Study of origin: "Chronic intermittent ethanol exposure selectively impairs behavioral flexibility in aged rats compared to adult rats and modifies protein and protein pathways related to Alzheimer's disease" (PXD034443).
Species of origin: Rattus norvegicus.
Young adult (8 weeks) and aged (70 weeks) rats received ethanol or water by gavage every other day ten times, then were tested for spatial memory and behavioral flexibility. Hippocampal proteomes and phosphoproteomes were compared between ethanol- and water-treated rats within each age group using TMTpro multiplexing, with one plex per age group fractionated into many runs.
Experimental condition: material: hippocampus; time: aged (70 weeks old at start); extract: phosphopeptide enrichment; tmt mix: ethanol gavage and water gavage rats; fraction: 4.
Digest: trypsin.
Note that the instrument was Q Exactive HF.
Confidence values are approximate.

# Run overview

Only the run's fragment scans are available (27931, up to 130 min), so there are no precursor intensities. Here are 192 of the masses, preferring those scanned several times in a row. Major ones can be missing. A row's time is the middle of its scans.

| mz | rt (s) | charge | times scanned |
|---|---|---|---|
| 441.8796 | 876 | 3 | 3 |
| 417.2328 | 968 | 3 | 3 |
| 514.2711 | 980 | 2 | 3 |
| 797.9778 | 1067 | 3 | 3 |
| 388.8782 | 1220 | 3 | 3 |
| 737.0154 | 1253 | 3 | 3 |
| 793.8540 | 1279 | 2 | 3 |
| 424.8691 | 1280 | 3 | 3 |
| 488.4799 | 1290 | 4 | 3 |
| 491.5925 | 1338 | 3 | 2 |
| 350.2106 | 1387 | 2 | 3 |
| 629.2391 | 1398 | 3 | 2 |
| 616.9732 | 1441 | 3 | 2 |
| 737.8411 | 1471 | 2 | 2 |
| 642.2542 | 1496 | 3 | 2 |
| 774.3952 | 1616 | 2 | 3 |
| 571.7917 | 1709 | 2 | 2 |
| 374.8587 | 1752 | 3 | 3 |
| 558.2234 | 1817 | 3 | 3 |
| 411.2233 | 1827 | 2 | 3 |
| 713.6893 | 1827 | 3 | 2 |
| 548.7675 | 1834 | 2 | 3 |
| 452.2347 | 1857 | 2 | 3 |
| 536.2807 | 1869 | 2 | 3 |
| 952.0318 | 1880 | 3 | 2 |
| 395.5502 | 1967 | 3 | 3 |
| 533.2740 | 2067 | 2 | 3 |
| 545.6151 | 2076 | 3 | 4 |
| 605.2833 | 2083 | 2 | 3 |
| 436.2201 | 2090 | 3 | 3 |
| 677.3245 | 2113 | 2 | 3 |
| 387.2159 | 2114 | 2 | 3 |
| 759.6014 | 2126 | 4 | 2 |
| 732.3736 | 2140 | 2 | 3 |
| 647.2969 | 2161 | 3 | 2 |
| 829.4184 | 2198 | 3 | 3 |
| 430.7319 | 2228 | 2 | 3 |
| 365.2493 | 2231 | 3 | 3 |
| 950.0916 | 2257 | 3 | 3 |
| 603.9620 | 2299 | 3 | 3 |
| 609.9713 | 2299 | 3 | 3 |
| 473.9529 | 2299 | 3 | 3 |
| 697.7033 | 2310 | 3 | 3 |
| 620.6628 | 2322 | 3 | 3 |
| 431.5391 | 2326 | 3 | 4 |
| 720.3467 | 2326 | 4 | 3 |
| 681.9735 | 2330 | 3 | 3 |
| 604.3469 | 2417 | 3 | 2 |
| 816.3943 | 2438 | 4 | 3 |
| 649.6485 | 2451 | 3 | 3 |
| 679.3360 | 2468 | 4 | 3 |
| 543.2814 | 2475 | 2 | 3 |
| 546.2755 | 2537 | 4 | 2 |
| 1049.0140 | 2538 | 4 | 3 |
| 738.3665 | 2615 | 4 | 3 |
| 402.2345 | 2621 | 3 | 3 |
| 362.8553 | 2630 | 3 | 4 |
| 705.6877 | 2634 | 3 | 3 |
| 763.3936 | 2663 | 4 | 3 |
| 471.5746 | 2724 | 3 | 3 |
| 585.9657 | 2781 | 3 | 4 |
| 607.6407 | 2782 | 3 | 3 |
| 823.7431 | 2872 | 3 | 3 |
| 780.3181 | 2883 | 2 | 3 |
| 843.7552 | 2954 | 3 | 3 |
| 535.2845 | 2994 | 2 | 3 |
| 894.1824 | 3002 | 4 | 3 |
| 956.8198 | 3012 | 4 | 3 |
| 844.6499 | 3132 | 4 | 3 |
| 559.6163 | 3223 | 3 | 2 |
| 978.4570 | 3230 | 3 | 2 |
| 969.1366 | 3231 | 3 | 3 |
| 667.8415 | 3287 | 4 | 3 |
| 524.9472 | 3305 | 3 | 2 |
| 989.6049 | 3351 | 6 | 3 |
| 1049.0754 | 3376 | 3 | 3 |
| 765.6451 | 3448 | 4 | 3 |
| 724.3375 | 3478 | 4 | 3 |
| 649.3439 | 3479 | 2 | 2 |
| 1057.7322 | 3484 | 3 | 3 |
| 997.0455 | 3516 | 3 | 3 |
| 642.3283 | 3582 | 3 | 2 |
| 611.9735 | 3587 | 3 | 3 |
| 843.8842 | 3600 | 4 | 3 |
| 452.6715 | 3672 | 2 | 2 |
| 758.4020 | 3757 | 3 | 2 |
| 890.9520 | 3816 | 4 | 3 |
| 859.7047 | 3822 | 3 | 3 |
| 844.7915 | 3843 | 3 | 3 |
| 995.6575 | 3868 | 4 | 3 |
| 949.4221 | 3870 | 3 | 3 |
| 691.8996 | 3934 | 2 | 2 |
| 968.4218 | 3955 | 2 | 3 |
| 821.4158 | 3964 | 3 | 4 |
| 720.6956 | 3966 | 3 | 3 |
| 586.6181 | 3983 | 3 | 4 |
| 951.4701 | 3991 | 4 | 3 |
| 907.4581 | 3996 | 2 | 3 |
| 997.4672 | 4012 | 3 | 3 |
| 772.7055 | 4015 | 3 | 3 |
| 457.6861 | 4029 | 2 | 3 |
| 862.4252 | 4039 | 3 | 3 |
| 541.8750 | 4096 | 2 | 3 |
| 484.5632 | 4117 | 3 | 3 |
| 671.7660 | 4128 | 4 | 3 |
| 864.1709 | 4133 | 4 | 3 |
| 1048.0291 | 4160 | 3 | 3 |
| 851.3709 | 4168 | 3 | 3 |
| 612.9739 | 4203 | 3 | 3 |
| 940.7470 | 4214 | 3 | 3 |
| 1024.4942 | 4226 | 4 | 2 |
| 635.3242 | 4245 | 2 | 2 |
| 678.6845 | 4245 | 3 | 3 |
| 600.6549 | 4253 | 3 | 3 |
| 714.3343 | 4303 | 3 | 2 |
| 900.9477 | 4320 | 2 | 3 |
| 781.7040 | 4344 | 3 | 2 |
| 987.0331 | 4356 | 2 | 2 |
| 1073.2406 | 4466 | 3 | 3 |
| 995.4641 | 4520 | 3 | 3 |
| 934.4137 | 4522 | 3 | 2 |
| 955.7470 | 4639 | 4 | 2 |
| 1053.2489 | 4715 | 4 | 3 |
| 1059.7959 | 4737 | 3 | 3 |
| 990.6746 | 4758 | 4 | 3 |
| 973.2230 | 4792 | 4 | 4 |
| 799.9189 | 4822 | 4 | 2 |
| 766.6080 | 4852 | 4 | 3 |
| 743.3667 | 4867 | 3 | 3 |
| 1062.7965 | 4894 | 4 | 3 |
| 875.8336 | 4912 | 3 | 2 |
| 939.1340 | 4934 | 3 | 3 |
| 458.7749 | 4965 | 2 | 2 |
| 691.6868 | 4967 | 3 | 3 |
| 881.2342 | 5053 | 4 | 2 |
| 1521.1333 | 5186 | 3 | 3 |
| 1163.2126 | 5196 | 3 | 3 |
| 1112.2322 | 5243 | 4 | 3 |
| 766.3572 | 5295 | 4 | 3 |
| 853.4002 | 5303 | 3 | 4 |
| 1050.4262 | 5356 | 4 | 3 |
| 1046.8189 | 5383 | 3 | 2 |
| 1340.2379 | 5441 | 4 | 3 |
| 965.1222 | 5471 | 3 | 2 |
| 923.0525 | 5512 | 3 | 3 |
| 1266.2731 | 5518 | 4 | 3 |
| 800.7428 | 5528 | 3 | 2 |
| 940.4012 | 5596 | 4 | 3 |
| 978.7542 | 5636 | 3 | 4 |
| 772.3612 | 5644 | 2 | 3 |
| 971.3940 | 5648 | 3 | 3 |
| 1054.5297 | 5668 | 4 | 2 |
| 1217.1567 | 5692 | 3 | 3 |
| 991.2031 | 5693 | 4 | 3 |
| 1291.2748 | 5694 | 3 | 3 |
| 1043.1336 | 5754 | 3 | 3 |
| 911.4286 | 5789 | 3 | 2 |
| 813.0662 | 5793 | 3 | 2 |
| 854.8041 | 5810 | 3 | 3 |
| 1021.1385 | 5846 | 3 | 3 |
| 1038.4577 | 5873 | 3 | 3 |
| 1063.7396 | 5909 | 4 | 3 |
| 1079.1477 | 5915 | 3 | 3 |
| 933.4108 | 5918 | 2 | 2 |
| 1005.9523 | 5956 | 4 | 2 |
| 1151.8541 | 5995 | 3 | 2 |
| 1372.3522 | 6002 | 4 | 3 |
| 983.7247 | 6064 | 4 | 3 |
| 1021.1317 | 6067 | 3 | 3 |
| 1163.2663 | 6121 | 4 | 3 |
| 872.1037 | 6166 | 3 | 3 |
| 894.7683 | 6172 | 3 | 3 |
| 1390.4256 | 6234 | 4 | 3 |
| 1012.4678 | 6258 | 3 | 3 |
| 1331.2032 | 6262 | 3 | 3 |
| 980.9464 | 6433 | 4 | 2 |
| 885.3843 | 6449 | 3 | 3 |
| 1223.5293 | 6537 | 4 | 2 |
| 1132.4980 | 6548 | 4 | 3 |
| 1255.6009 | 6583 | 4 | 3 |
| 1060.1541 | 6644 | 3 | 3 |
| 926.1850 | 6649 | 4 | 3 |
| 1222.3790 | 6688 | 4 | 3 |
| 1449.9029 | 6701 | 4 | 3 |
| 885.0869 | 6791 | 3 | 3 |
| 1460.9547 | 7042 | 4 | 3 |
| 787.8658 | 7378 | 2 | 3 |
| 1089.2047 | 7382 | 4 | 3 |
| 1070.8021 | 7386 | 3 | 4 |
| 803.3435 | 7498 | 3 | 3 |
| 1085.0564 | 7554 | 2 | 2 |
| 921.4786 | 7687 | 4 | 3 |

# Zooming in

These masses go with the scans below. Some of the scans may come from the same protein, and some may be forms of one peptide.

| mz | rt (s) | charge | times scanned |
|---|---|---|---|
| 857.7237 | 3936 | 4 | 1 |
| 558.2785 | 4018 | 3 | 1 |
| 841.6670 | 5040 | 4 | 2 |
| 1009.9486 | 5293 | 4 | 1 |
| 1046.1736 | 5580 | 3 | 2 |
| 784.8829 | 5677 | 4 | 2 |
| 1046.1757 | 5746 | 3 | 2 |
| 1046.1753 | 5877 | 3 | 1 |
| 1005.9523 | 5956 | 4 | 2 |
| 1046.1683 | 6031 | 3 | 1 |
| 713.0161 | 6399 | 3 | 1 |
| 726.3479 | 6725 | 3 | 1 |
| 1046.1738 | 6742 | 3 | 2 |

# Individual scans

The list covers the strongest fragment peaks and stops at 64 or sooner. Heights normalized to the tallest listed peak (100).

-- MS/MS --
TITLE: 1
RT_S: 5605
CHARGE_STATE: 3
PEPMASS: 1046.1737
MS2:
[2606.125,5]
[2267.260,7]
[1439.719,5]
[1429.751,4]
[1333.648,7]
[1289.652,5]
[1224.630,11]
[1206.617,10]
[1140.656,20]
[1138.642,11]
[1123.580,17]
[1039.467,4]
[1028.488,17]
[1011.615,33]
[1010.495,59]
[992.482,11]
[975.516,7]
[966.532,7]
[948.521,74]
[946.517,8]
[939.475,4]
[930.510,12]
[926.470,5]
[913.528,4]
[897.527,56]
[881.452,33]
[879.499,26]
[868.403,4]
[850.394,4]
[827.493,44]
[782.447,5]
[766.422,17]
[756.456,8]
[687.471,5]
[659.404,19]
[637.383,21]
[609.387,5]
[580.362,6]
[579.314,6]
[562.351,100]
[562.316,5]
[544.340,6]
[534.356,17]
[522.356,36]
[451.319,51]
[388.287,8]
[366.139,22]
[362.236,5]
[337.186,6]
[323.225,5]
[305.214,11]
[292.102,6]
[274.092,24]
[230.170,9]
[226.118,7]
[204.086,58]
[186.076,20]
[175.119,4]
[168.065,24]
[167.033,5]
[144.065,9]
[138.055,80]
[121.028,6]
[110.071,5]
Possible peptides: {"(+304.21)-GSLPPAALESSDS(+79.97)TNTTIEDEDAK(+304.21)": "possible, 50%", "(+304.21)-GSLPPAALESSDST(+79.97)NTTIEDEDAK(+304.21)": "unlikely, 25%", "(+304.21)-GSLPPAALES(+79.97)SDSTNTTIEDEDAK(+304.21)": "unlikely, 10%", "(+304.21)-GSLPPAALESS(+79.97)DSTNTTIEDEDAK(+304.21)": "unlikely, 10%"}
Same sequence; the site is what is uncertain.
Protein: a variant or close relative of Calcium/calmodulin-dependent protein kinase type II subunit beta (Camk2b, P08413)
Fragment matches, assuming the first: 305.214 (cleaved tag); 337.186 (PPAA internal); 362.236 (b1+); 451.319 (y1+); 522.356 (y2+); 534.356 (a3+); 544.340 (b3-H2O+); 562.351 (b3+); 579.314 (PPAALE internal); 637.383 (y3+); 659.404 (b4+); 756.456 (b5+); 766.422 (y4+); 827.493 (b6+); 881.452 (y5+); 992.482 (y6-H2O+); 1010.495 (y6+); 1011.615 (b8+); 1123.580 (y7+); 1140.656 (b9+); 1206.617 (y8-H2O+); 1224.630 (y8+); 1429.751 (b12+); 1439.719 (y10+)

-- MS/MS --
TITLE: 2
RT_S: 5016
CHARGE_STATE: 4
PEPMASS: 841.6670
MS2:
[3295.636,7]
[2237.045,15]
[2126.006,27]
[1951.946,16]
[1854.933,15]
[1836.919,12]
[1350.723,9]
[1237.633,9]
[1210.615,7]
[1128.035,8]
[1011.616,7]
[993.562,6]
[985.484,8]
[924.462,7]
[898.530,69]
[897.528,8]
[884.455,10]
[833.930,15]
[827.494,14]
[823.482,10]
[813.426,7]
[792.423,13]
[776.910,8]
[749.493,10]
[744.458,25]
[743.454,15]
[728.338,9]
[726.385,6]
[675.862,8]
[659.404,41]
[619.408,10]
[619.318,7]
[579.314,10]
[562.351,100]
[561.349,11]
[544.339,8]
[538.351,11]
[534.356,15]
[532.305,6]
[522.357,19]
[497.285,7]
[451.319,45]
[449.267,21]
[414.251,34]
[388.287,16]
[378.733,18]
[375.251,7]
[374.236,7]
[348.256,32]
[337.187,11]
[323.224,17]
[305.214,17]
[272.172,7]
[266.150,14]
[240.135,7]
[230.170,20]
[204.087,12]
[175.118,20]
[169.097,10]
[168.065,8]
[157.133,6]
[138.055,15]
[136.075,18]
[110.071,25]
Possible peptides: {"(+304.21)-GSLPPAALESS(+79.97)DSTNTTIEDEDAK(+304.21)AR": "possible, 60%", "(+304.21)-GSLPPAALES(+79.97)SDSTNTTIEDEDAK(+304.21)AR": "unlikely, 35%"}
Same sequence; the site is what is uncertain.
Protein: a variant or close relative of Calcium/calmodulin-dependent protein kinase type II subunit beta (Camk2b, P08413)
Fragment matches, assuming the first: 169.097 (PA internal); 175.118 (y1+); 240.135 (PAA internal); 266.150 (PPA internal); 305.214 (cleaved tag); 337.187 (PPAA internal); 375.251 (y4++); 449.267 (b2+); 497.285 (y6++); 534.356 (a3+); 544.339 (b3-H2O+); 562.351 (b3+); 579.314 (PPAALE internal); 619.318 (y8++); 659.404 (b4+); 675.862 (y9++); 726.385 (y10++); 749.493 (y4+); 776.910 (y11++); 827.494 (b6+); 833.930 (y12++); 884.455 (y13++); 898.530 (b7+); 985.484 (y15++); 993.562 (y6+); 1011.616 (b8+); 1128.035 (y18-H3PO4++); 1237.633 (y8+); 1350.723 (y9+); 1836.919 (y14-H2O+); 1854.933 (y14+); 1951.946 (y15-H2O+); 2126.006 (y17-H3PO4+)

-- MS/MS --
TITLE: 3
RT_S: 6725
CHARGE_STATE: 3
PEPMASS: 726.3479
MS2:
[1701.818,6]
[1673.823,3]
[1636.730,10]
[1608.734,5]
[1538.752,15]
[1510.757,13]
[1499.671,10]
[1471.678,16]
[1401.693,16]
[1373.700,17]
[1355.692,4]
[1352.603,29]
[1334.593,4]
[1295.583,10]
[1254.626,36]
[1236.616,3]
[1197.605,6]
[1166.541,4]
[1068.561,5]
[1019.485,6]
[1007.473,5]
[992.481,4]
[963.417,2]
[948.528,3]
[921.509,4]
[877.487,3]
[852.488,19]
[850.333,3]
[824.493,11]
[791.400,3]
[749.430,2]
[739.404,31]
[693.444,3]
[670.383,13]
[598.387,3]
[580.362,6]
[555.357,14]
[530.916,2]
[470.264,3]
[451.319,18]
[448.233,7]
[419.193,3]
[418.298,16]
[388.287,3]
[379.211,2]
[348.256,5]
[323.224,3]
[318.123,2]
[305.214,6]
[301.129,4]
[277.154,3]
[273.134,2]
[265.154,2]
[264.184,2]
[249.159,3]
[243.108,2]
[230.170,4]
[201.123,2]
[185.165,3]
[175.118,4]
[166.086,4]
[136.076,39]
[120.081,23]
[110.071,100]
Possible peptides: {"(+304.21)-LHDS(+79.97)ISEEGFHYLVF": "probable, 95%", "(+304.21)-LHDSIS(+79.97)EEGFHYLVF": "unlikely, 5%"}
Same sequence; the site is what is uncertain.
Protein: Calcium/calmodulin-dependent protein kinase type II subunit beta (Camk2b, P08413) (or a close relative)
Fragment matches, assuming the first: 110.071 (imm H); 120.081 (imm F); 136.076 (imm Y); 166.086 (y1+); 201.123 (IS internal); 249.159 (YL-CO internal); 265.154 (y2+); 273.134 (HY-CO internal); 277.154 (YL internal); 301.129 (HY internal); 305.214 (cleaved tag); 418.298 (b1+); 419.193 (b4++); 470.264 (b6-H3PO4++); 555.357 (b2+); 670.383 (b3+); 739.404 (b4-H3PO4+); 852.488 (b5-H3PO4+); 1019.485 (b6-H2O+); 1068.561 (b7-H3PO4+); 1166.541 (b7+); 1197.605 (b8-H3PO4+); 1254.626 (b9-H3PO4+); 1295.583 (b8+); 1334.593 (b9-H2O+); 1352.603 (b9+); 1401.693 (b10-H3PO4+); 1471.678 (a10+); 1499.671 (b10+); 1538.752 (b11-H3PO4+); 1608.734 (a11+); 1636.730 (b11+); 1701.818 (b12-H3PO4+)

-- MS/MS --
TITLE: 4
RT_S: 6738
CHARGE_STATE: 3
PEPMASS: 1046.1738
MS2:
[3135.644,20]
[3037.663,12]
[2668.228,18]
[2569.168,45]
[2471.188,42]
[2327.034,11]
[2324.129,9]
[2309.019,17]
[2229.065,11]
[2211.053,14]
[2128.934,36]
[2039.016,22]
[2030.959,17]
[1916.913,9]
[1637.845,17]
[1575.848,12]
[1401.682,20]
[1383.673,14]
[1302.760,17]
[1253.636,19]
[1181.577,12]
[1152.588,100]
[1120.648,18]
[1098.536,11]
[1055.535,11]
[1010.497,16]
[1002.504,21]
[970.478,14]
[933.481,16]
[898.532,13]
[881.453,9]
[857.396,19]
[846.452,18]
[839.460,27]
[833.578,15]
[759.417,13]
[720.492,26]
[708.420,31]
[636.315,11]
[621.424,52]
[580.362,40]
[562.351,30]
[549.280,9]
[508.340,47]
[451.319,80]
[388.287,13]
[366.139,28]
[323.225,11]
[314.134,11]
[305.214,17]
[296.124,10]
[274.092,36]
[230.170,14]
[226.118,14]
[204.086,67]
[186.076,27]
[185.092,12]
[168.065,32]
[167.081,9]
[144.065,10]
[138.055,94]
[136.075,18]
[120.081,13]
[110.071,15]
Possible peptides: {"(+304.21)-GSLPPAALES(+79.97)SDSTNTTIEDEDAK(+304.21)": "unlikely, 20%", "(+304.21)-GSLPPAALESS(+79.97)DSTNTTIEDEDAK(+304.21)": "unlikely, 10%", "(+304.21)-GSLPPAALESSDS(+79.97)TNTTIEDEDAK(+304.21)": "unlikely, 10%", "(+304.21)-GSLPPAALESSDSTNTT(+79.97)IEDEDAK(+304.21)": "unlikely, 5%", "something else": "possible, 55%"}
Same sequence; the site is what is uncertain.
Protein: a variant or close relative of Calcium/calmodulin-dependent protein kinase type II subunit beta (Camk2b, P08413), if the peptide is right
Fragment matches, assuming the first: 305.214 (cleaved tag); 451.319 (y1+); 562.351 (b3+); 881.453 (y5+); 898.532 (b7+); 1010.497 (y6+)

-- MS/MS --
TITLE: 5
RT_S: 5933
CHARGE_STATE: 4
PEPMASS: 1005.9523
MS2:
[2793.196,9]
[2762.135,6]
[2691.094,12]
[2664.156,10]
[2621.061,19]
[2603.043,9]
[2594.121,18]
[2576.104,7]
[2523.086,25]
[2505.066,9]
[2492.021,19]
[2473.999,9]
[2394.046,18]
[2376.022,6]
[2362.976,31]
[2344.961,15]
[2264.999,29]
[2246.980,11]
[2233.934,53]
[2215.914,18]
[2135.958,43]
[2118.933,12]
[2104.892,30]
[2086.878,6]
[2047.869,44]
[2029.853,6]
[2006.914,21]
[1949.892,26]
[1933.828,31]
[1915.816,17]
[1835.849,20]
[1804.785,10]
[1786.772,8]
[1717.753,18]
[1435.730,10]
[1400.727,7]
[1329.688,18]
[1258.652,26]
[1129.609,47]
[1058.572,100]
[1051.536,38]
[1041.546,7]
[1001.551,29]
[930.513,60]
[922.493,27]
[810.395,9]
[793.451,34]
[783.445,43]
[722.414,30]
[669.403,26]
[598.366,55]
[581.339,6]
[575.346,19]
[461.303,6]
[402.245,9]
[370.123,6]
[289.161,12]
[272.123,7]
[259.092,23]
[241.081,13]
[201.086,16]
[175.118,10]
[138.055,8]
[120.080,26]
Possible peptides: {"(+304.21)-GVNFAEEPMRS(+79.97)DSENGEEEEAAEAGAFNAPVINR": "confident, 98%"}
Protein: cAMP-dependent protein kinase type II-beta regulatory subunit (Prkar2b, P12369)
Fragment matches: 120.080 (imm F); 175.118 (y1+); 201.086 (AE internal); 241.081 (EE-H2O internal); 259.092 (EE internal); 272.123 (EAA internal); 289.161 (y2+); 402.245 (y3+); 461.303 (b2+); 575.346 (b3+); 581.339 (y5-NH3+); 598.366 (y5+); 669.403 (y6+); 722.414 (b4+); 783.445 (y7+); 793.451 (b5+); 810.395 (b12-H3PO4++); 922.493 (b6+); 930.513 (y8+); 1001.551 (y9+); 1041.546 (y10-NH3+); 1051.536 (b7+); 1058.572 (y10+); 1129.609 (y11+); 1258.652 (y12+); 1329.688 (y13+); 1400.727 (y14+); 1435.730 (b10+); 1717.753 (b12+); 1786.772 (b13-H2O+); 1804.785 (b13+); 1835.849 (b14-H3PO4+); 1915.816 (b14-H2O+); 1933.828 (b14+); 1949.892 (b15-H3PO4+); 2006.914 (b16-H3PO4+); 2029.853 (b15-H2O+); 2047.869 (b15+); 2086.878 (b16-H2O+); 2104.892 (b16+); 2135.958 (b17-H3PO4+); 2215.914 (b17-H2O+); 2233.934 (b17+); 2264.999 (b18-H3PO4+); 2344.961 (b18-H2O+); 2362.976 (b18+); 2394.046 (b19-H3PO4+); 2473.999 (b19-H2O+); 2492.021 (b19+); 2523.086 (b20-H3PO4+); 2594.121 (b21-H3PO4+); 2603.043 (b20-H2O+); 2621.061 (b20+)

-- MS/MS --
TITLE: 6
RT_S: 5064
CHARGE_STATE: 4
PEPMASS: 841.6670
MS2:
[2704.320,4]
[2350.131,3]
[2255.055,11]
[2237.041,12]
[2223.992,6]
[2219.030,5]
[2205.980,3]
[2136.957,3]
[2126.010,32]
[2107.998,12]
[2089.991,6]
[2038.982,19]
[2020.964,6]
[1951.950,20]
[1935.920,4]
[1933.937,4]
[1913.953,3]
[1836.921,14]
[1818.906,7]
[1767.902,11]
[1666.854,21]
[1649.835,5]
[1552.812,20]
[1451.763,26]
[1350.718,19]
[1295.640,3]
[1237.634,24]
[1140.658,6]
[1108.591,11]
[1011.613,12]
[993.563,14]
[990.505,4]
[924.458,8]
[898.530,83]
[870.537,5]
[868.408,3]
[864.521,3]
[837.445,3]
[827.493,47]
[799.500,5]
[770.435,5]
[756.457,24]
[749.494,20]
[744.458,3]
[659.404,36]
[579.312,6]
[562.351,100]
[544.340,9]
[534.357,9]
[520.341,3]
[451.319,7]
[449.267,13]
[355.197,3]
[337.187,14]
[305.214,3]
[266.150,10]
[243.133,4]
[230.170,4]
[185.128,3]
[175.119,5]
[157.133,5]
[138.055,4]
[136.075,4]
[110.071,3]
Possible peptides: {"(+304.21)-GSLPPAALESSDS(+79.97)TNTTIEDEDAK(+304.21)AR": "likely, 75%", "(+304.21)-GSLPPAALESS(+79.97)DSTNTTIEDEDAK(+304.21)AR": "unlikely, 15%"}
Same sequence; the site is what is uncertain.
Protein: a variant or close relative of Calcium/calmodulin-dependent protein kinase type II subunit beta (Camk2b, P08413)
Fragment matches, assuming the first: 157.133 (AL-CO internal); 175.119 (y1+); 185.128 (AL internal); 243.133 (LE internal); 266.150 (PPA internal); 305.214 (cleaved tag); 337.187 (PPAA internal); 449.267 (b2+); 534.357 (a3+); 544.340 (b3-H2O+); 562.351 (b3+); 579.312 (PPAALE internal); 659.404 (b4+); 749.494 (y4+); 756.457 (b5+); 799.500 (a6+); 827.493 (b6+); 864.521 (y5+); 870.537 (a7+); 898.530 (b7+); 993.563 (y6+); 1011.613 (b8+); 1108.591 (y7+); 1140.658 (b9+); 1237.634 (y8+); 1350.718 (y9+); 1451.763 (y10+); 1552.812 (y11+); 1649.835 (y12-NH3+); 1666.854 (y12+); 1767.902 (y13+); 1836.921 (y14-H3PO4+); 1951.950 (y15-H3PO4+); 2038.982 (y16-H3PO4+); 2126.010 (y17-H3PO4+); 2136.957 (y16+); 2205.980 (y17-H2O+); 2223.992 (y17+); 2255.055 (y18-H3PO4+); 2704.320 (y23-H3PO4+)

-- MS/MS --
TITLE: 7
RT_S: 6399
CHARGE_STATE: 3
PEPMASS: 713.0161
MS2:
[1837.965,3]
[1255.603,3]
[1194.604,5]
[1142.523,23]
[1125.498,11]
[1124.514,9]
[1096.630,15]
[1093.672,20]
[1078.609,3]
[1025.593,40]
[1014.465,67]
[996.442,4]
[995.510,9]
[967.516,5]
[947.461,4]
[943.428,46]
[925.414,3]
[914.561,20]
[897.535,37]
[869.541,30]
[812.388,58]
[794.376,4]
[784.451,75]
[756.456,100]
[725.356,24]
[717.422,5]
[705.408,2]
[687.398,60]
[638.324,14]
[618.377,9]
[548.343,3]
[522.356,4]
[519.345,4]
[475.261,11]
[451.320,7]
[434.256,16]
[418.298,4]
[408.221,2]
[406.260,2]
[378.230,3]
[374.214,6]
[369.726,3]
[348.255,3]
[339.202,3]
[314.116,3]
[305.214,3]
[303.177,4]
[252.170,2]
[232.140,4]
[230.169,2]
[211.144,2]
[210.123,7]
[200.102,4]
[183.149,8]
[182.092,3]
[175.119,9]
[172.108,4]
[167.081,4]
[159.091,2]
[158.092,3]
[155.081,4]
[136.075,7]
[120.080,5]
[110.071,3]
Possible peptides: {"(+304.21)-ELAS(+79.97)PLQAMSSYTAAGR": "confident, 99%"}
Protein: Neurolysin, mitochondrial (Nln, P42676)
Fragment matches: 136.075 (imm Y); 158.092 (y1-NH3+); 172.108 (QA-CO internal); 175.119 (y1+); 183.149 (PL-CO internal); 200.102 (QA internal); 211.144 (PL internal); 232.140 (y2+); 303.177 (y3+); 305.214 (cleaved tag); 339.202 (PLQ internal); 374.214 (y4+); 406.260 (a1+); 434.256 (b1+); 475.261 (y5+); 519.345 (a2+); 618.377 (b3+); 638.324 (y6+); 687.398 (b4-H3PO4+); 725.356 (y7+); 784.451 (b5-H3PO4+); 794.376 (y8-H2O+); 812.388 (y8+); 897.535 (b6-H3PO4+); 925.414 (y9-H2O+); 943.428 (y9+); 967.516 (a6+); 995.510 (b6+); 1014.465 (y10+); 1025.593 (b7-H3PO4+); 1096.630 (b8-H3PO4+); 1124.514 (y11-H2O+); 1125.498 (y11-NH3+); 1142.523 (y11+); 1194.604 (b8+); 1255.603 (y12+)

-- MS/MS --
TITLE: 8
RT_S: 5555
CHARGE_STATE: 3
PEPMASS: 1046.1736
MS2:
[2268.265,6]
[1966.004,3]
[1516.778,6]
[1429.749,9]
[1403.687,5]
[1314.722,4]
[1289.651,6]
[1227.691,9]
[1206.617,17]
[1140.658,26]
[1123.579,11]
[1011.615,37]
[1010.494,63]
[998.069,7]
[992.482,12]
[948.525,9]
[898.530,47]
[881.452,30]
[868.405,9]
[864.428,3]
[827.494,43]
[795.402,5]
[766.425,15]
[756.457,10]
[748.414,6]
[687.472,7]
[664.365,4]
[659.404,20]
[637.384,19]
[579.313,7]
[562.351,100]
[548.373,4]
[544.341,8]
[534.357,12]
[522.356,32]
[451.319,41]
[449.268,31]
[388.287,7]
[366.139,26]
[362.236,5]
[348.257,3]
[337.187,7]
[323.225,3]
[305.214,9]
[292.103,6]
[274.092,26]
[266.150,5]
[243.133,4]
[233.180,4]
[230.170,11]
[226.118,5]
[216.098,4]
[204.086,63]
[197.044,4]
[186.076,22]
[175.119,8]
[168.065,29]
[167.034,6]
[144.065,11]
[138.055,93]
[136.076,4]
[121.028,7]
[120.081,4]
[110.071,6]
Possible peptides: {"(+304.21)-GSLPPAALESSDSTNTT(+79.97)IEDEDAK(+304.21)": "likely, 80%", "(+304.21)-GSLPPAALESSDSTNT(+79.97)TIEDEDAK(+304.21)": "unlikely, 10%", "(+304.21)-GSLPPAALESSDST(+79.97)NTTIEDEDAK(+304.21)": "unlikely, 5%"}
Same sequence; the site is what is uncertain.
Protein: a variant or close relative of Calcium/calmodulin-dependent protein kinase type II subunit beta (Camk2b, P08413)
Fragment matches, assuming the first: 216.098 (TN internal); 243.133 (LE internal); 266.150 (PPA internal); 305.214 (cleaved tag); 337.187 (PPAA internal); 362.236 (b1+); 449.268 (b2+); 451.319 (y1+); 522.356 (y2+); 534.357 (a3+); 544.341 (b3-H2O+); 562.351 (b3+); 579.313 (PPAALE internal); 637.384 (y3+); 659.404 (b4+); 748.414 (y4-H2O+); 756.457 (b5+); 766.425 (y4+); 827.494 (b6+); 864.428 (y5-NH3+); 881.452 (y5+); 898.530 (b7+); 992.482 (y6-H2O+); 1010.494 (y6+); 1011.615 (b8+); 1123.579 (y7+); 1140.658 (b9+); 1206.617 (y8-H3PO4+); 1227.691 (b10+); 1314.722 (b11+); 1429.749 (b12+); 1516.778 (b13+)

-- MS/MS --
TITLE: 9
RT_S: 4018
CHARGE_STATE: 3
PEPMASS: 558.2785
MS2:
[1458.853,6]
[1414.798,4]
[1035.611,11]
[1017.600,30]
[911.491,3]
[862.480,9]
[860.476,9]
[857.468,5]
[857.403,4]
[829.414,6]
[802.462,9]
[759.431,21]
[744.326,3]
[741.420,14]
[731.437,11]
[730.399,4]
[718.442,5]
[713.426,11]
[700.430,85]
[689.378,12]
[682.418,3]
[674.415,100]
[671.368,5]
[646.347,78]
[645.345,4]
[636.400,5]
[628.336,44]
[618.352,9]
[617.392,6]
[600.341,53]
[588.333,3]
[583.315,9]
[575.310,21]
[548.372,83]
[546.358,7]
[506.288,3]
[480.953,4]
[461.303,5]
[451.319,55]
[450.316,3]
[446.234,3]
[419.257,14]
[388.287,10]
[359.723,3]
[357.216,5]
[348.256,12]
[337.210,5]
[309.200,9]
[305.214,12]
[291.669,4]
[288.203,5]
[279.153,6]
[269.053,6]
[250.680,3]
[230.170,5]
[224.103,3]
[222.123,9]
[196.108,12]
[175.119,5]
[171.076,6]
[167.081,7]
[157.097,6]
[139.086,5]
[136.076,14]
Possible peptides: {"(+304.21)-NSS(+79.97)AITS(+79.97)PK(+304.21)": "probable, 95%"}
Protein: Calcium/calmodulin-dependent protein kinase type II subunit beta (Camk2b, P08413)
Fragment matches: 305.214 (cleaved tag); 309.200 (y3-H3PO4++); 359.723 (y4-H3PO4++); 419.257 (b1+); 451.319 (y1+); 506.288 (b2+); 548.372 (y2+); 575.310 (b3-H3PO4+); 617.392 (y3-H3PO4+); 646.347 (b4-H3PO4+); 718.442 (y4-H3PO4+); 744.326 (b4+); 759.431 (b5-H3PO4+); 829.414 (a5+); 857.403 (b5+); 860.476 (b6-H3PO4+); 911.491 (y5-H2O+)

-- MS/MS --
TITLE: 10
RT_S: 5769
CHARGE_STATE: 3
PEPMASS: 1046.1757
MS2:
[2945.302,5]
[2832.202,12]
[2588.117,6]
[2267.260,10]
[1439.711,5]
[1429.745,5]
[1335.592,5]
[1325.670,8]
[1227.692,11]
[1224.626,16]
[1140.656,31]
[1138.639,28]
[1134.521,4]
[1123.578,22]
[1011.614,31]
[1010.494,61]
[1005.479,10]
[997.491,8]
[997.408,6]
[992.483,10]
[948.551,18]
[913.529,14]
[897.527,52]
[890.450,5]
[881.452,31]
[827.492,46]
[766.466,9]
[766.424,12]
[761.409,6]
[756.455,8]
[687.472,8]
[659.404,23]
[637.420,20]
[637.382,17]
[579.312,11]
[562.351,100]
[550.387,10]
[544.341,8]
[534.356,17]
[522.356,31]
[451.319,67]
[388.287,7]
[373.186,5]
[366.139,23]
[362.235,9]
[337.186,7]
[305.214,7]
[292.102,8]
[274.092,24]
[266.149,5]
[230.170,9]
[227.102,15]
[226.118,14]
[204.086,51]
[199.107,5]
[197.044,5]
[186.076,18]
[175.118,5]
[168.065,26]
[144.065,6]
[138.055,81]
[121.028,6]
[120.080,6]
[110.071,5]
Possible peptides: {"(+304.21)-GSLPPAALESSDS(+79.97)TNTTIEDEDAK(+304.21)": "likely, 65%", "(+304.21)-GSLPPAALESSDST(+79.97)NTTIEDEDAK(+304.21)": "unlikely, 25%", "(+304.21)-GSLPPAALESS(+79.97)DSTNTTIEDEDAK(+304.21)": "unlikely, 5%"}
Same sequence; the site is what is uncertain.
Protein: a variant or close relative of Calcium/calmodulin-dependent protein kinase type II subunit beta (Camk2b, P08413)
Fragment matches, assuming the first: 266.149 (PPA internal); 305.214 (cleaved tag); 337.186 (PPAA internal); 362.235 (b1+); 451.319 (y1+); 522.356 (y2+); 534.356 (a3+); 544.341 (b3-H2O+); 562.351 (b3+); 579.312 (PPAALE internal); 637.382 (y3+); 659.404 (b4+); 756.455 (b5+); 766.424 (y4+); 827.492 (b6+); 881.452 (y5+); 992.483 (y6-H2O+); 1010.494 (y6+); 1011.614 (b8+); 1123.578 (y7+); 1140.656 (b9+); 1224.626 (y8+); 1227.692 (b10+); 1325.670 (y9+); 1429.745 (b12+); 1439.711 (y10+)

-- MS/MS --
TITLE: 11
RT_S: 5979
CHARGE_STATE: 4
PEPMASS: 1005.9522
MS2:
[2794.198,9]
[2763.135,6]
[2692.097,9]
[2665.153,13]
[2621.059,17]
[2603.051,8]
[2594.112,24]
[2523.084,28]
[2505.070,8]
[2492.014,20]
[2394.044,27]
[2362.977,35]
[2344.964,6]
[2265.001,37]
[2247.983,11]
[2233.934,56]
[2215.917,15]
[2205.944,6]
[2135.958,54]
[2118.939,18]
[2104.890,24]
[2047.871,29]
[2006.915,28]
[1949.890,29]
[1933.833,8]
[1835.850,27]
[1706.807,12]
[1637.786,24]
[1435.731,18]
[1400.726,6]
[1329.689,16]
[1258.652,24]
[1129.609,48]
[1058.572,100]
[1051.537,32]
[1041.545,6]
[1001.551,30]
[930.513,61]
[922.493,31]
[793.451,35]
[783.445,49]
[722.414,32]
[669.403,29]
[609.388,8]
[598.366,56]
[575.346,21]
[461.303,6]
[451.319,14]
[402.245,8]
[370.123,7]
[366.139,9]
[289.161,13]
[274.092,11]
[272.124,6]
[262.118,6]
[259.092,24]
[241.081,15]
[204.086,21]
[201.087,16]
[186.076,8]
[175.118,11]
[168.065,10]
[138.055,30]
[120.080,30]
Same precursor as scan 5. A modification may sit on another residue here, which would move the fragments between the two sites. Shared peaks include that scan's y7+, y8+, y9+, y10+, y11+, y12+, y13+ and y14+.
Possible peptides: {"(+304.21)-GVNFAEEPMRSDS(+79.97)ENGEEEEAAEAGAFNAPVINR": "probable, 90%", "(+304.21)-GVNFAEEPMRS(+79.97)DSENGEEEEAAEAGAFNAPVINR": "unlikely, 10%"}
Same sequence; the site is what is uncertain.
Protein: cAMP-dependent protein kinase type II-beta regulatory subunit (Prkar2b, P12369)
Fragment matches, assuming the first: 120.080 (imm F); 175.118 (y1+); 201.087 (AE internal); 241.081 (EE-H2O internal); 259.092 (EE internal); 262.118 (NF internal); 272.124 (EAA internal); 289.161 (y2+); 402.245 (y3+); 461.303 (b2+); 575.346 (b3+); 598.366 (y5+); 669.403 (y6+); 722.414 (b4+); 783.445 (y7+); 793.451 (b5+); 922.493 (b6+); 930.513 (y8+); 1001.551 (y9+); 1041.545 (y10-NH3+); 1051.537 (b7+); 1058.572 (y10+); 1129.609 (y11+); 1258.652 (y12+); 1329.689 (y13+); 1400.726 (y14+); 1435.731 (b10+); 1637.786 (b12+); 1706.807 (b13-H3PO4+); 1835.850 (b14-H3PO4+); 1933.833 (b14+); 1949.890 (b15-H3PO4+); 2006.915 (b16-H3PO4+); 2047.871 (b15+); 2104.890 (b16+); 2135.958 (b17-H3PO4+); 2205.944 (a17+); 2215.917 (b17-H2O+); 2233.934 (b17+); 2265.001 (b18-H3PO4+); 2344.964 (b18-H2O+); 2362.977 (b18+); 2394.044 (b19-H3PO4+); 2492.014 (b19+); 2523.084 (b20-H3PO4+); 2594.112 (b21-H3PO4+); 2603.051 (b20-H2O+); 2621.059 (b20+); 2665.153 (b22-H3PO4+); 2692.097 (b21+); 2763.135 (b22+); 2794.198 (b23-H3PO4+)

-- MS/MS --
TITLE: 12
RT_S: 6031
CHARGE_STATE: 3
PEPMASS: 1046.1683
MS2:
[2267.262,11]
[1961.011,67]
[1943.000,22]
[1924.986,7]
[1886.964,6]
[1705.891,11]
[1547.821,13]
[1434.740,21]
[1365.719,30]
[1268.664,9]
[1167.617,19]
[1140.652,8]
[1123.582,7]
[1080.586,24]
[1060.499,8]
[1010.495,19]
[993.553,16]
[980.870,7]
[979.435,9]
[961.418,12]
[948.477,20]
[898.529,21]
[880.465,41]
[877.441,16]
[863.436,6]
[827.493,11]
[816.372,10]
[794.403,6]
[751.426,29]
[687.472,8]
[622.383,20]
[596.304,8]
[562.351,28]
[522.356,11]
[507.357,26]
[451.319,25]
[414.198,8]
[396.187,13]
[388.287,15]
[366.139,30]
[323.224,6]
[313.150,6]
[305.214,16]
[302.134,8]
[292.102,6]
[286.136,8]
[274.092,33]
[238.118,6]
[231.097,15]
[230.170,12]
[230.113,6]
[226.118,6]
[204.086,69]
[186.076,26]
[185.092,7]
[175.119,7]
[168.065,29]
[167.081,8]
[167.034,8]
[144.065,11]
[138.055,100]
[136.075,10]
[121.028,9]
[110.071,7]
Possible peptides: {"(+304.21)-GSLPPAALES(+79.97)SDSTNTTIEDEDAK(+304.21)": "unlikely, 25%", "(+304.21)-GSLPPAALESS(+79.97)DSTNTTIEDEDAK(+304.21)": "unlikely, 20%", "(+304.21)-GSLPPAALESSDS(+79.97)TNTTIEDEDAK(+304.21)": "unlikely, 20%", "(+304.21)-GSLPPAALESSDST(+79.97)NTTIEDEDAK(+304.21)": "unlikely, 10%", "something else": "unlikely, 25%"}
Same sequence; the site is what is uncertain.
Protein: a variant or close relative of Calcium/calmodulin-dependent protein kinase type II subunit beta (Camk2b, P08413), if the peptide is right
Fragment matches, assuming the first: 305.214 (cleaved tag); 451.319 (y1+); 522.356 (y2+); 562.351 (b3+); 827.493 (b6+); 863.436 (y5-H2O+); 898.529 (b7+); 1010.495 (y6+); 1123.582 (y7+); 1140.652 (b9+)

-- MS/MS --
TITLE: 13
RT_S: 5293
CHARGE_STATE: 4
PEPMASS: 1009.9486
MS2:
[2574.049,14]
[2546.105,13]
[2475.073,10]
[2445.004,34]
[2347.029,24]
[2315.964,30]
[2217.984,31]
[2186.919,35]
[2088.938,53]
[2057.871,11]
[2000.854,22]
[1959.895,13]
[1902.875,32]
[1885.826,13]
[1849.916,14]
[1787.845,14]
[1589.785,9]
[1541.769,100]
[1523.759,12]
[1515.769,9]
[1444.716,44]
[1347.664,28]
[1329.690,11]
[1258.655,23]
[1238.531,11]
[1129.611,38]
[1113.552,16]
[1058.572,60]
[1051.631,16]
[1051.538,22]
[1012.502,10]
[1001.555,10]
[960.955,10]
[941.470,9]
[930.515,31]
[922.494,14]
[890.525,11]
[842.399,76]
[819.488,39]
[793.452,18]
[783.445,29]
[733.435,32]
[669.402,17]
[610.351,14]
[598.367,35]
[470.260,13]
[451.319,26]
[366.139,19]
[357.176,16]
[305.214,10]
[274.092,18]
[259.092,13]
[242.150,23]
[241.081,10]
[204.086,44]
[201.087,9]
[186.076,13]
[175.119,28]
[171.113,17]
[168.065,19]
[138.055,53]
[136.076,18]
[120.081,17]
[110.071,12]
Possible peptides: {"(+304.21)-GVNFAEEPM(+15.99)RS(+79.97)DSENGEEEEAAEAGAFNAPVINR": "possible, 45%", "(+304.21)-GVNFAEEPM(+15.99)RSDS(+79.97)ENGEEEEAAEAGAFNAPVINR": "possible, 45%"}
Same sequence; the site is what is uncertain.
Protein: cAMP-dependent protein kinase type II-beta regulatory subunit (Prkar2b, P12369)
Fragment matches, assuming the first: 120.081 (imm F); 175.119 (y1+); 305.214 (cleaved tag); 598.367 (y5+); 669.402 (y6+); 783.445 (y7+); 793.452 (b5+); 922.494 (b6+); 930.515 (y8+); 1001.555 (y9+); 1051.538 (b7+); 1058.572 (y10+); 1129.611 (y11+); 1258.655 (y12+); 1329.690 (y13+); 1787.845 (y17+); 1885.826 (b14-CH4SO+)

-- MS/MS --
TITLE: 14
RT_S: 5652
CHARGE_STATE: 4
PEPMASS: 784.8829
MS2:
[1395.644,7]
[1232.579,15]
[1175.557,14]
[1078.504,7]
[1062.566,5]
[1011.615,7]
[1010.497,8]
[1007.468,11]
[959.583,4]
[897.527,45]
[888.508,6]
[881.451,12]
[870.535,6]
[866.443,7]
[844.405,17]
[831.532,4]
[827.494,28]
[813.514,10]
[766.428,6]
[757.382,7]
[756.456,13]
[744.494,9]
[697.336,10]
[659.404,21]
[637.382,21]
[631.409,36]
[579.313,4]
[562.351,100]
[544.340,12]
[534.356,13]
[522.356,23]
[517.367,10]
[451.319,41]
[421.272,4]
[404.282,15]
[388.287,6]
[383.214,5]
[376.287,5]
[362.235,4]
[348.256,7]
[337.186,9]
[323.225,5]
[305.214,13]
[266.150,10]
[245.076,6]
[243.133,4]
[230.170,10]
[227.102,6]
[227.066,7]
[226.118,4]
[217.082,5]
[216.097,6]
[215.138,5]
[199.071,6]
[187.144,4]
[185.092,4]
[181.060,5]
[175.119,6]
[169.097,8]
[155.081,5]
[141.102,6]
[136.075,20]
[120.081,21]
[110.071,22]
Possible peptides: {"(+304.21)-GSLPPAALES(+79.97)SDSTNTTIEDEDAK(+304.21)": "unlikely, 25%", "(+304.21)-GSLPPAALESS(+79.97)DSTNTTIEDEDAK(+304.21)": "unlikely, 20%", "(+304.21)-GSLPPAALESSDS(+79.97)TNTTIEDEDAK(+304.21)": "unlikely, 20%", "(+304.21)-GSLPPAALESSDSTNT(+79.97)TIEDEDAK(+304.21)": "unlikely, 15%", "something else": "unlikely, 20%"}
Same sequence; the site is what is uncertain.
Protein: a variant or close relative of Calcium/calmodulin-dependent protein kinase type II subunit beta (Camk2b, P08413), if the peptide is right
Fragment matches, assuming the first: 266.150 (PPA internal); 305.214 (cleaved tag); 337.186 (PPAA internal); 362.235 (b1+); 421.272 (a2+); 451.319 (y1+); 522.356 (y2+); 534.356 (a3+); 544.340 (b3-H2O+); 562.351 (b3+); 579.313 (PPAALE internal); 631.409 (a4+); 637.382 (y3+); 659.404 (b4+); 756.456 (b5+); 766.428 (y4+); 827.494 (b6+); 881.451 (y5+); 1010.497 (y6+); 1011.615 (b8+)

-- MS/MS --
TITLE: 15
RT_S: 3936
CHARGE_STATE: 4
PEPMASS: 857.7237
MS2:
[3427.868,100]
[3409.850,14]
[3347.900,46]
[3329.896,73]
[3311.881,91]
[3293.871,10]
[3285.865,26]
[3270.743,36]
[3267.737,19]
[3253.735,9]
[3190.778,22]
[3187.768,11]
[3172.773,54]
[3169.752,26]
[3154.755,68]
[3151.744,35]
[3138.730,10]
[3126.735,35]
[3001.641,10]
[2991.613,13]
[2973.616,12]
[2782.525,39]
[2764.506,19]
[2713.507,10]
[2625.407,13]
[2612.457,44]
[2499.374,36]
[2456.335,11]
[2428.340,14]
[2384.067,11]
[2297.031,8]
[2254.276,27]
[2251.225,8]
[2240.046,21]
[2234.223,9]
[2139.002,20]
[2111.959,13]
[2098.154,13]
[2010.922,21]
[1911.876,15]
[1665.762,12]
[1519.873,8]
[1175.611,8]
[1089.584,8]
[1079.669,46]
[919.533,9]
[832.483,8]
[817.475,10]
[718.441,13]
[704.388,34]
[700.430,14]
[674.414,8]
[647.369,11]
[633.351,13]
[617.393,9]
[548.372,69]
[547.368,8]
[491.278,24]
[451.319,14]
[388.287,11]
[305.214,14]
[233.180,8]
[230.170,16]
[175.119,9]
Relative to scan 9, this peptide measures about 1755.05 Da heavier. Recurring here: scan 9's y1+ and y2+. Shifted by that mass: scan 9's b4+ to 2499.374 (b16+ here), b5+ to 2612.457 (b17+ here).
Possible peptides: {"(+304.21)-ADGVK(+304.21)PQTNSTK(+304.21)NSSAITS(+79.97)PK(+304.21)": "probable, 85%", "something else": "unlikely, 15%"}
Protein: Calcium/calmodulin-dependent protein kinase type II subunit beta (Camk2b, P08413)
Fragment matches: 305.214 (cleaved tag); 451.319 (y1+); 491.278 (b2+); 548.372 (y2+); 617.393 (y3-H3PO4+); 647.369 (b4+); 718.441 (y4-H3PO4+); 1079.669 (b5+); 1519.873 (b9+); 2251.225 (y16-H3PO4+); 2254.276 (b13+); 2428.340 (b15+); 2499.374 (b16+); 2612.457 (b17+); 2713.507 (b18+); 2764.506 (y17-NH3+); 2782.525 (b19-H3PO4+); 3427.868 (prec+)

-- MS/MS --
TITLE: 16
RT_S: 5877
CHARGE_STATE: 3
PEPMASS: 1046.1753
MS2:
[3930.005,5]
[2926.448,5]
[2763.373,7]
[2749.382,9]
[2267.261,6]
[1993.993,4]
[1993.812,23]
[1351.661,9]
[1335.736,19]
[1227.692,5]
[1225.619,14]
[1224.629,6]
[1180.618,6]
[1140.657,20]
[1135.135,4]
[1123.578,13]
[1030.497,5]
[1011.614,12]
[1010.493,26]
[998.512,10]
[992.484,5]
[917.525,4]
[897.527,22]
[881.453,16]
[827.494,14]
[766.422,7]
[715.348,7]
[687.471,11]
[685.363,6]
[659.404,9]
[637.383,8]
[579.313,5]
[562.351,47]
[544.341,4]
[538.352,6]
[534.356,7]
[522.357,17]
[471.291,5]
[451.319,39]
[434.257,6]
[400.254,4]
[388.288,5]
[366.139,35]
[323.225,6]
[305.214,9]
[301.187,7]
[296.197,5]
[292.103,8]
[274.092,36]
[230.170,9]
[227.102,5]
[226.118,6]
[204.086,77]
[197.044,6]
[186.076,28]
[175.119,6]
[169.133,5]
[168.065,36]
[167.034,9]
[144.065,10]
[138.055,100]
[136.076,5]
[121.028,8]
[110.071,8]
Possible peptides: {"(+304.21)-GSLPPAALESSDS(+79.97)TNTTIEDEDAK(+304.21)": "unlikely, 35%", "(+304.21)-GSLPPAALESS(+79.97)DSTNTTIEDEDAK(+304.21)": "unlikely, 35%", "(+304.21)-GSLPPAALESSDST(+79.97)NTTIEDEDAK(+304.21)": "unlikely, 15%", "(+304.21)-GSLPPAALESSDSTNT(+79.97)TIEDEDAK(+304.21)": "unlikely, 10%"}
Same sequence; the site is what is uncertain.
Protein: a variant or close relative of Calcium/calmodulin-dependent protein kinase type II subunit beta (Camk2b, P08413)
Fragment matches, assuming the first: 305.214 (cleaved tag); 451.319 (y1+); 522.357 (y2+); 534.356 (a3+); 544.341 (b3-H2O+); 562.351 (b3+); 579.313 (PPAALE internal); 637.383 (y3+); 659.404 (b4+); 766.422 (y4+); 827.494 (b6+); 881.453 (y5+); 992.484 (y6-H2O+); 1010.493 (y6+); 1011.614 (b8+); 1123.578 (y7+); 1140.657 (b9+); 1224.629 (y8+); 1227.692 (b10+)

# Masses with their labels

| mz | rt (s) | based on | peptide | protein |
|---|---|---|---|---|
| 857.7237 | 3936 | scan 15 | (+304.21)-ADGVK(+304.21)PQTNSTK(+304.21)NSSAITS(+79.97)PK(+304.21) | Camk2b |
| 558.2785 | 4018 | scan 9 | (+304.21)-NSS(+79.97)AITS(+79.97)PK(+304.21) | Camk2b |
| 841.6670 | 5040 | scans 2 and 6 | (+304.21)-GSLPPAALESSDS(+79.97)TNTTIEDEDAK(+304.21)AR (site uncertain) | a variant or close relative of Camk2b |
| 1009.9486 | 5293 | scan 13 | (+304.21)-GVNFAEEPM(+15.99)RS(+79.97)DSENGEEEEAAEAGAFNAPVINR (site uncertain) | Prkar2b |
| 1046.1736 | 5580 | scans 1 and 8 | (+304.21)-GSLPPAALESSDSTNTT(+79.97)IEDEDAK(+304.21) (site uncertain) | a variant or close relative of Camk2b |
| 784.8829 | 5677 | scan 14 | (+304.21)-GSLPPAALES(+79.97)SDSTNTTIEDEDAK(+304.21) (only a guess) | a variant or close relative of Camk2b, if the peptide is right |
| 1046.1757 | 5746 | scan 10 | (+304.21)-GSLPPAALESSDS(+79.97)TNTTIEDEDAK(+304.21) (site uncertain) | a variant or close relative of Camk2b |
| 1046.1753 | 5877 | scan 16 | (+304.21)-GSLPPAALESSDS(+79.97)TNTTIEDEDAK(+304.21) (site uncertain) | a variant or close relative of Camk2b |
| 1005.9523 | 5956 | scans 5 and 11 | (+304.21)-GVNFAEEPMRS(+79.97)DSENGEEEEAAEAGAFNAPVINR | Prkar2b |
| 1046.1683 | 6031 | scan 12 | (+304.21)-GSLPPAALES(+79.97)SDSTNTTIEDEDAK(+304.21) (only a guess) | a variant or close relative of Camk2b, if the peptide is right |
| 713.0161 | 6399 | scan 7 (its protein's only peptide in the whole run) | (+304.21)-ELAS(+79.97)PLQAMSSYTAAGR | Nln (rests on one peptide) |
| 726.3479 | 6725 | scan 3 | (+304.21)-LHDS(+79.97)ISEEGFHYLVF (site uncertain) | Camk2b (or a close relative) |
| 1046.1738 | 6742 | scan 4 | (+304.21)-GSLPPAALES(+79.97)SDSTNTTIEDEDAK(+304.21) (only a guess) | a variant or close relative of Camk2b, if the peptide is right |

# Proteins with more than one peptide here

- Scans 1, 2, 3, 6, 8, 9, 10, 15 and 16: 5 peptides of Calcium/calmodulin-dependent protein kinase type II subunit beta (Camk2b, P08413) or of its close relatives. Scans 4, 12 and 14 may belong here too.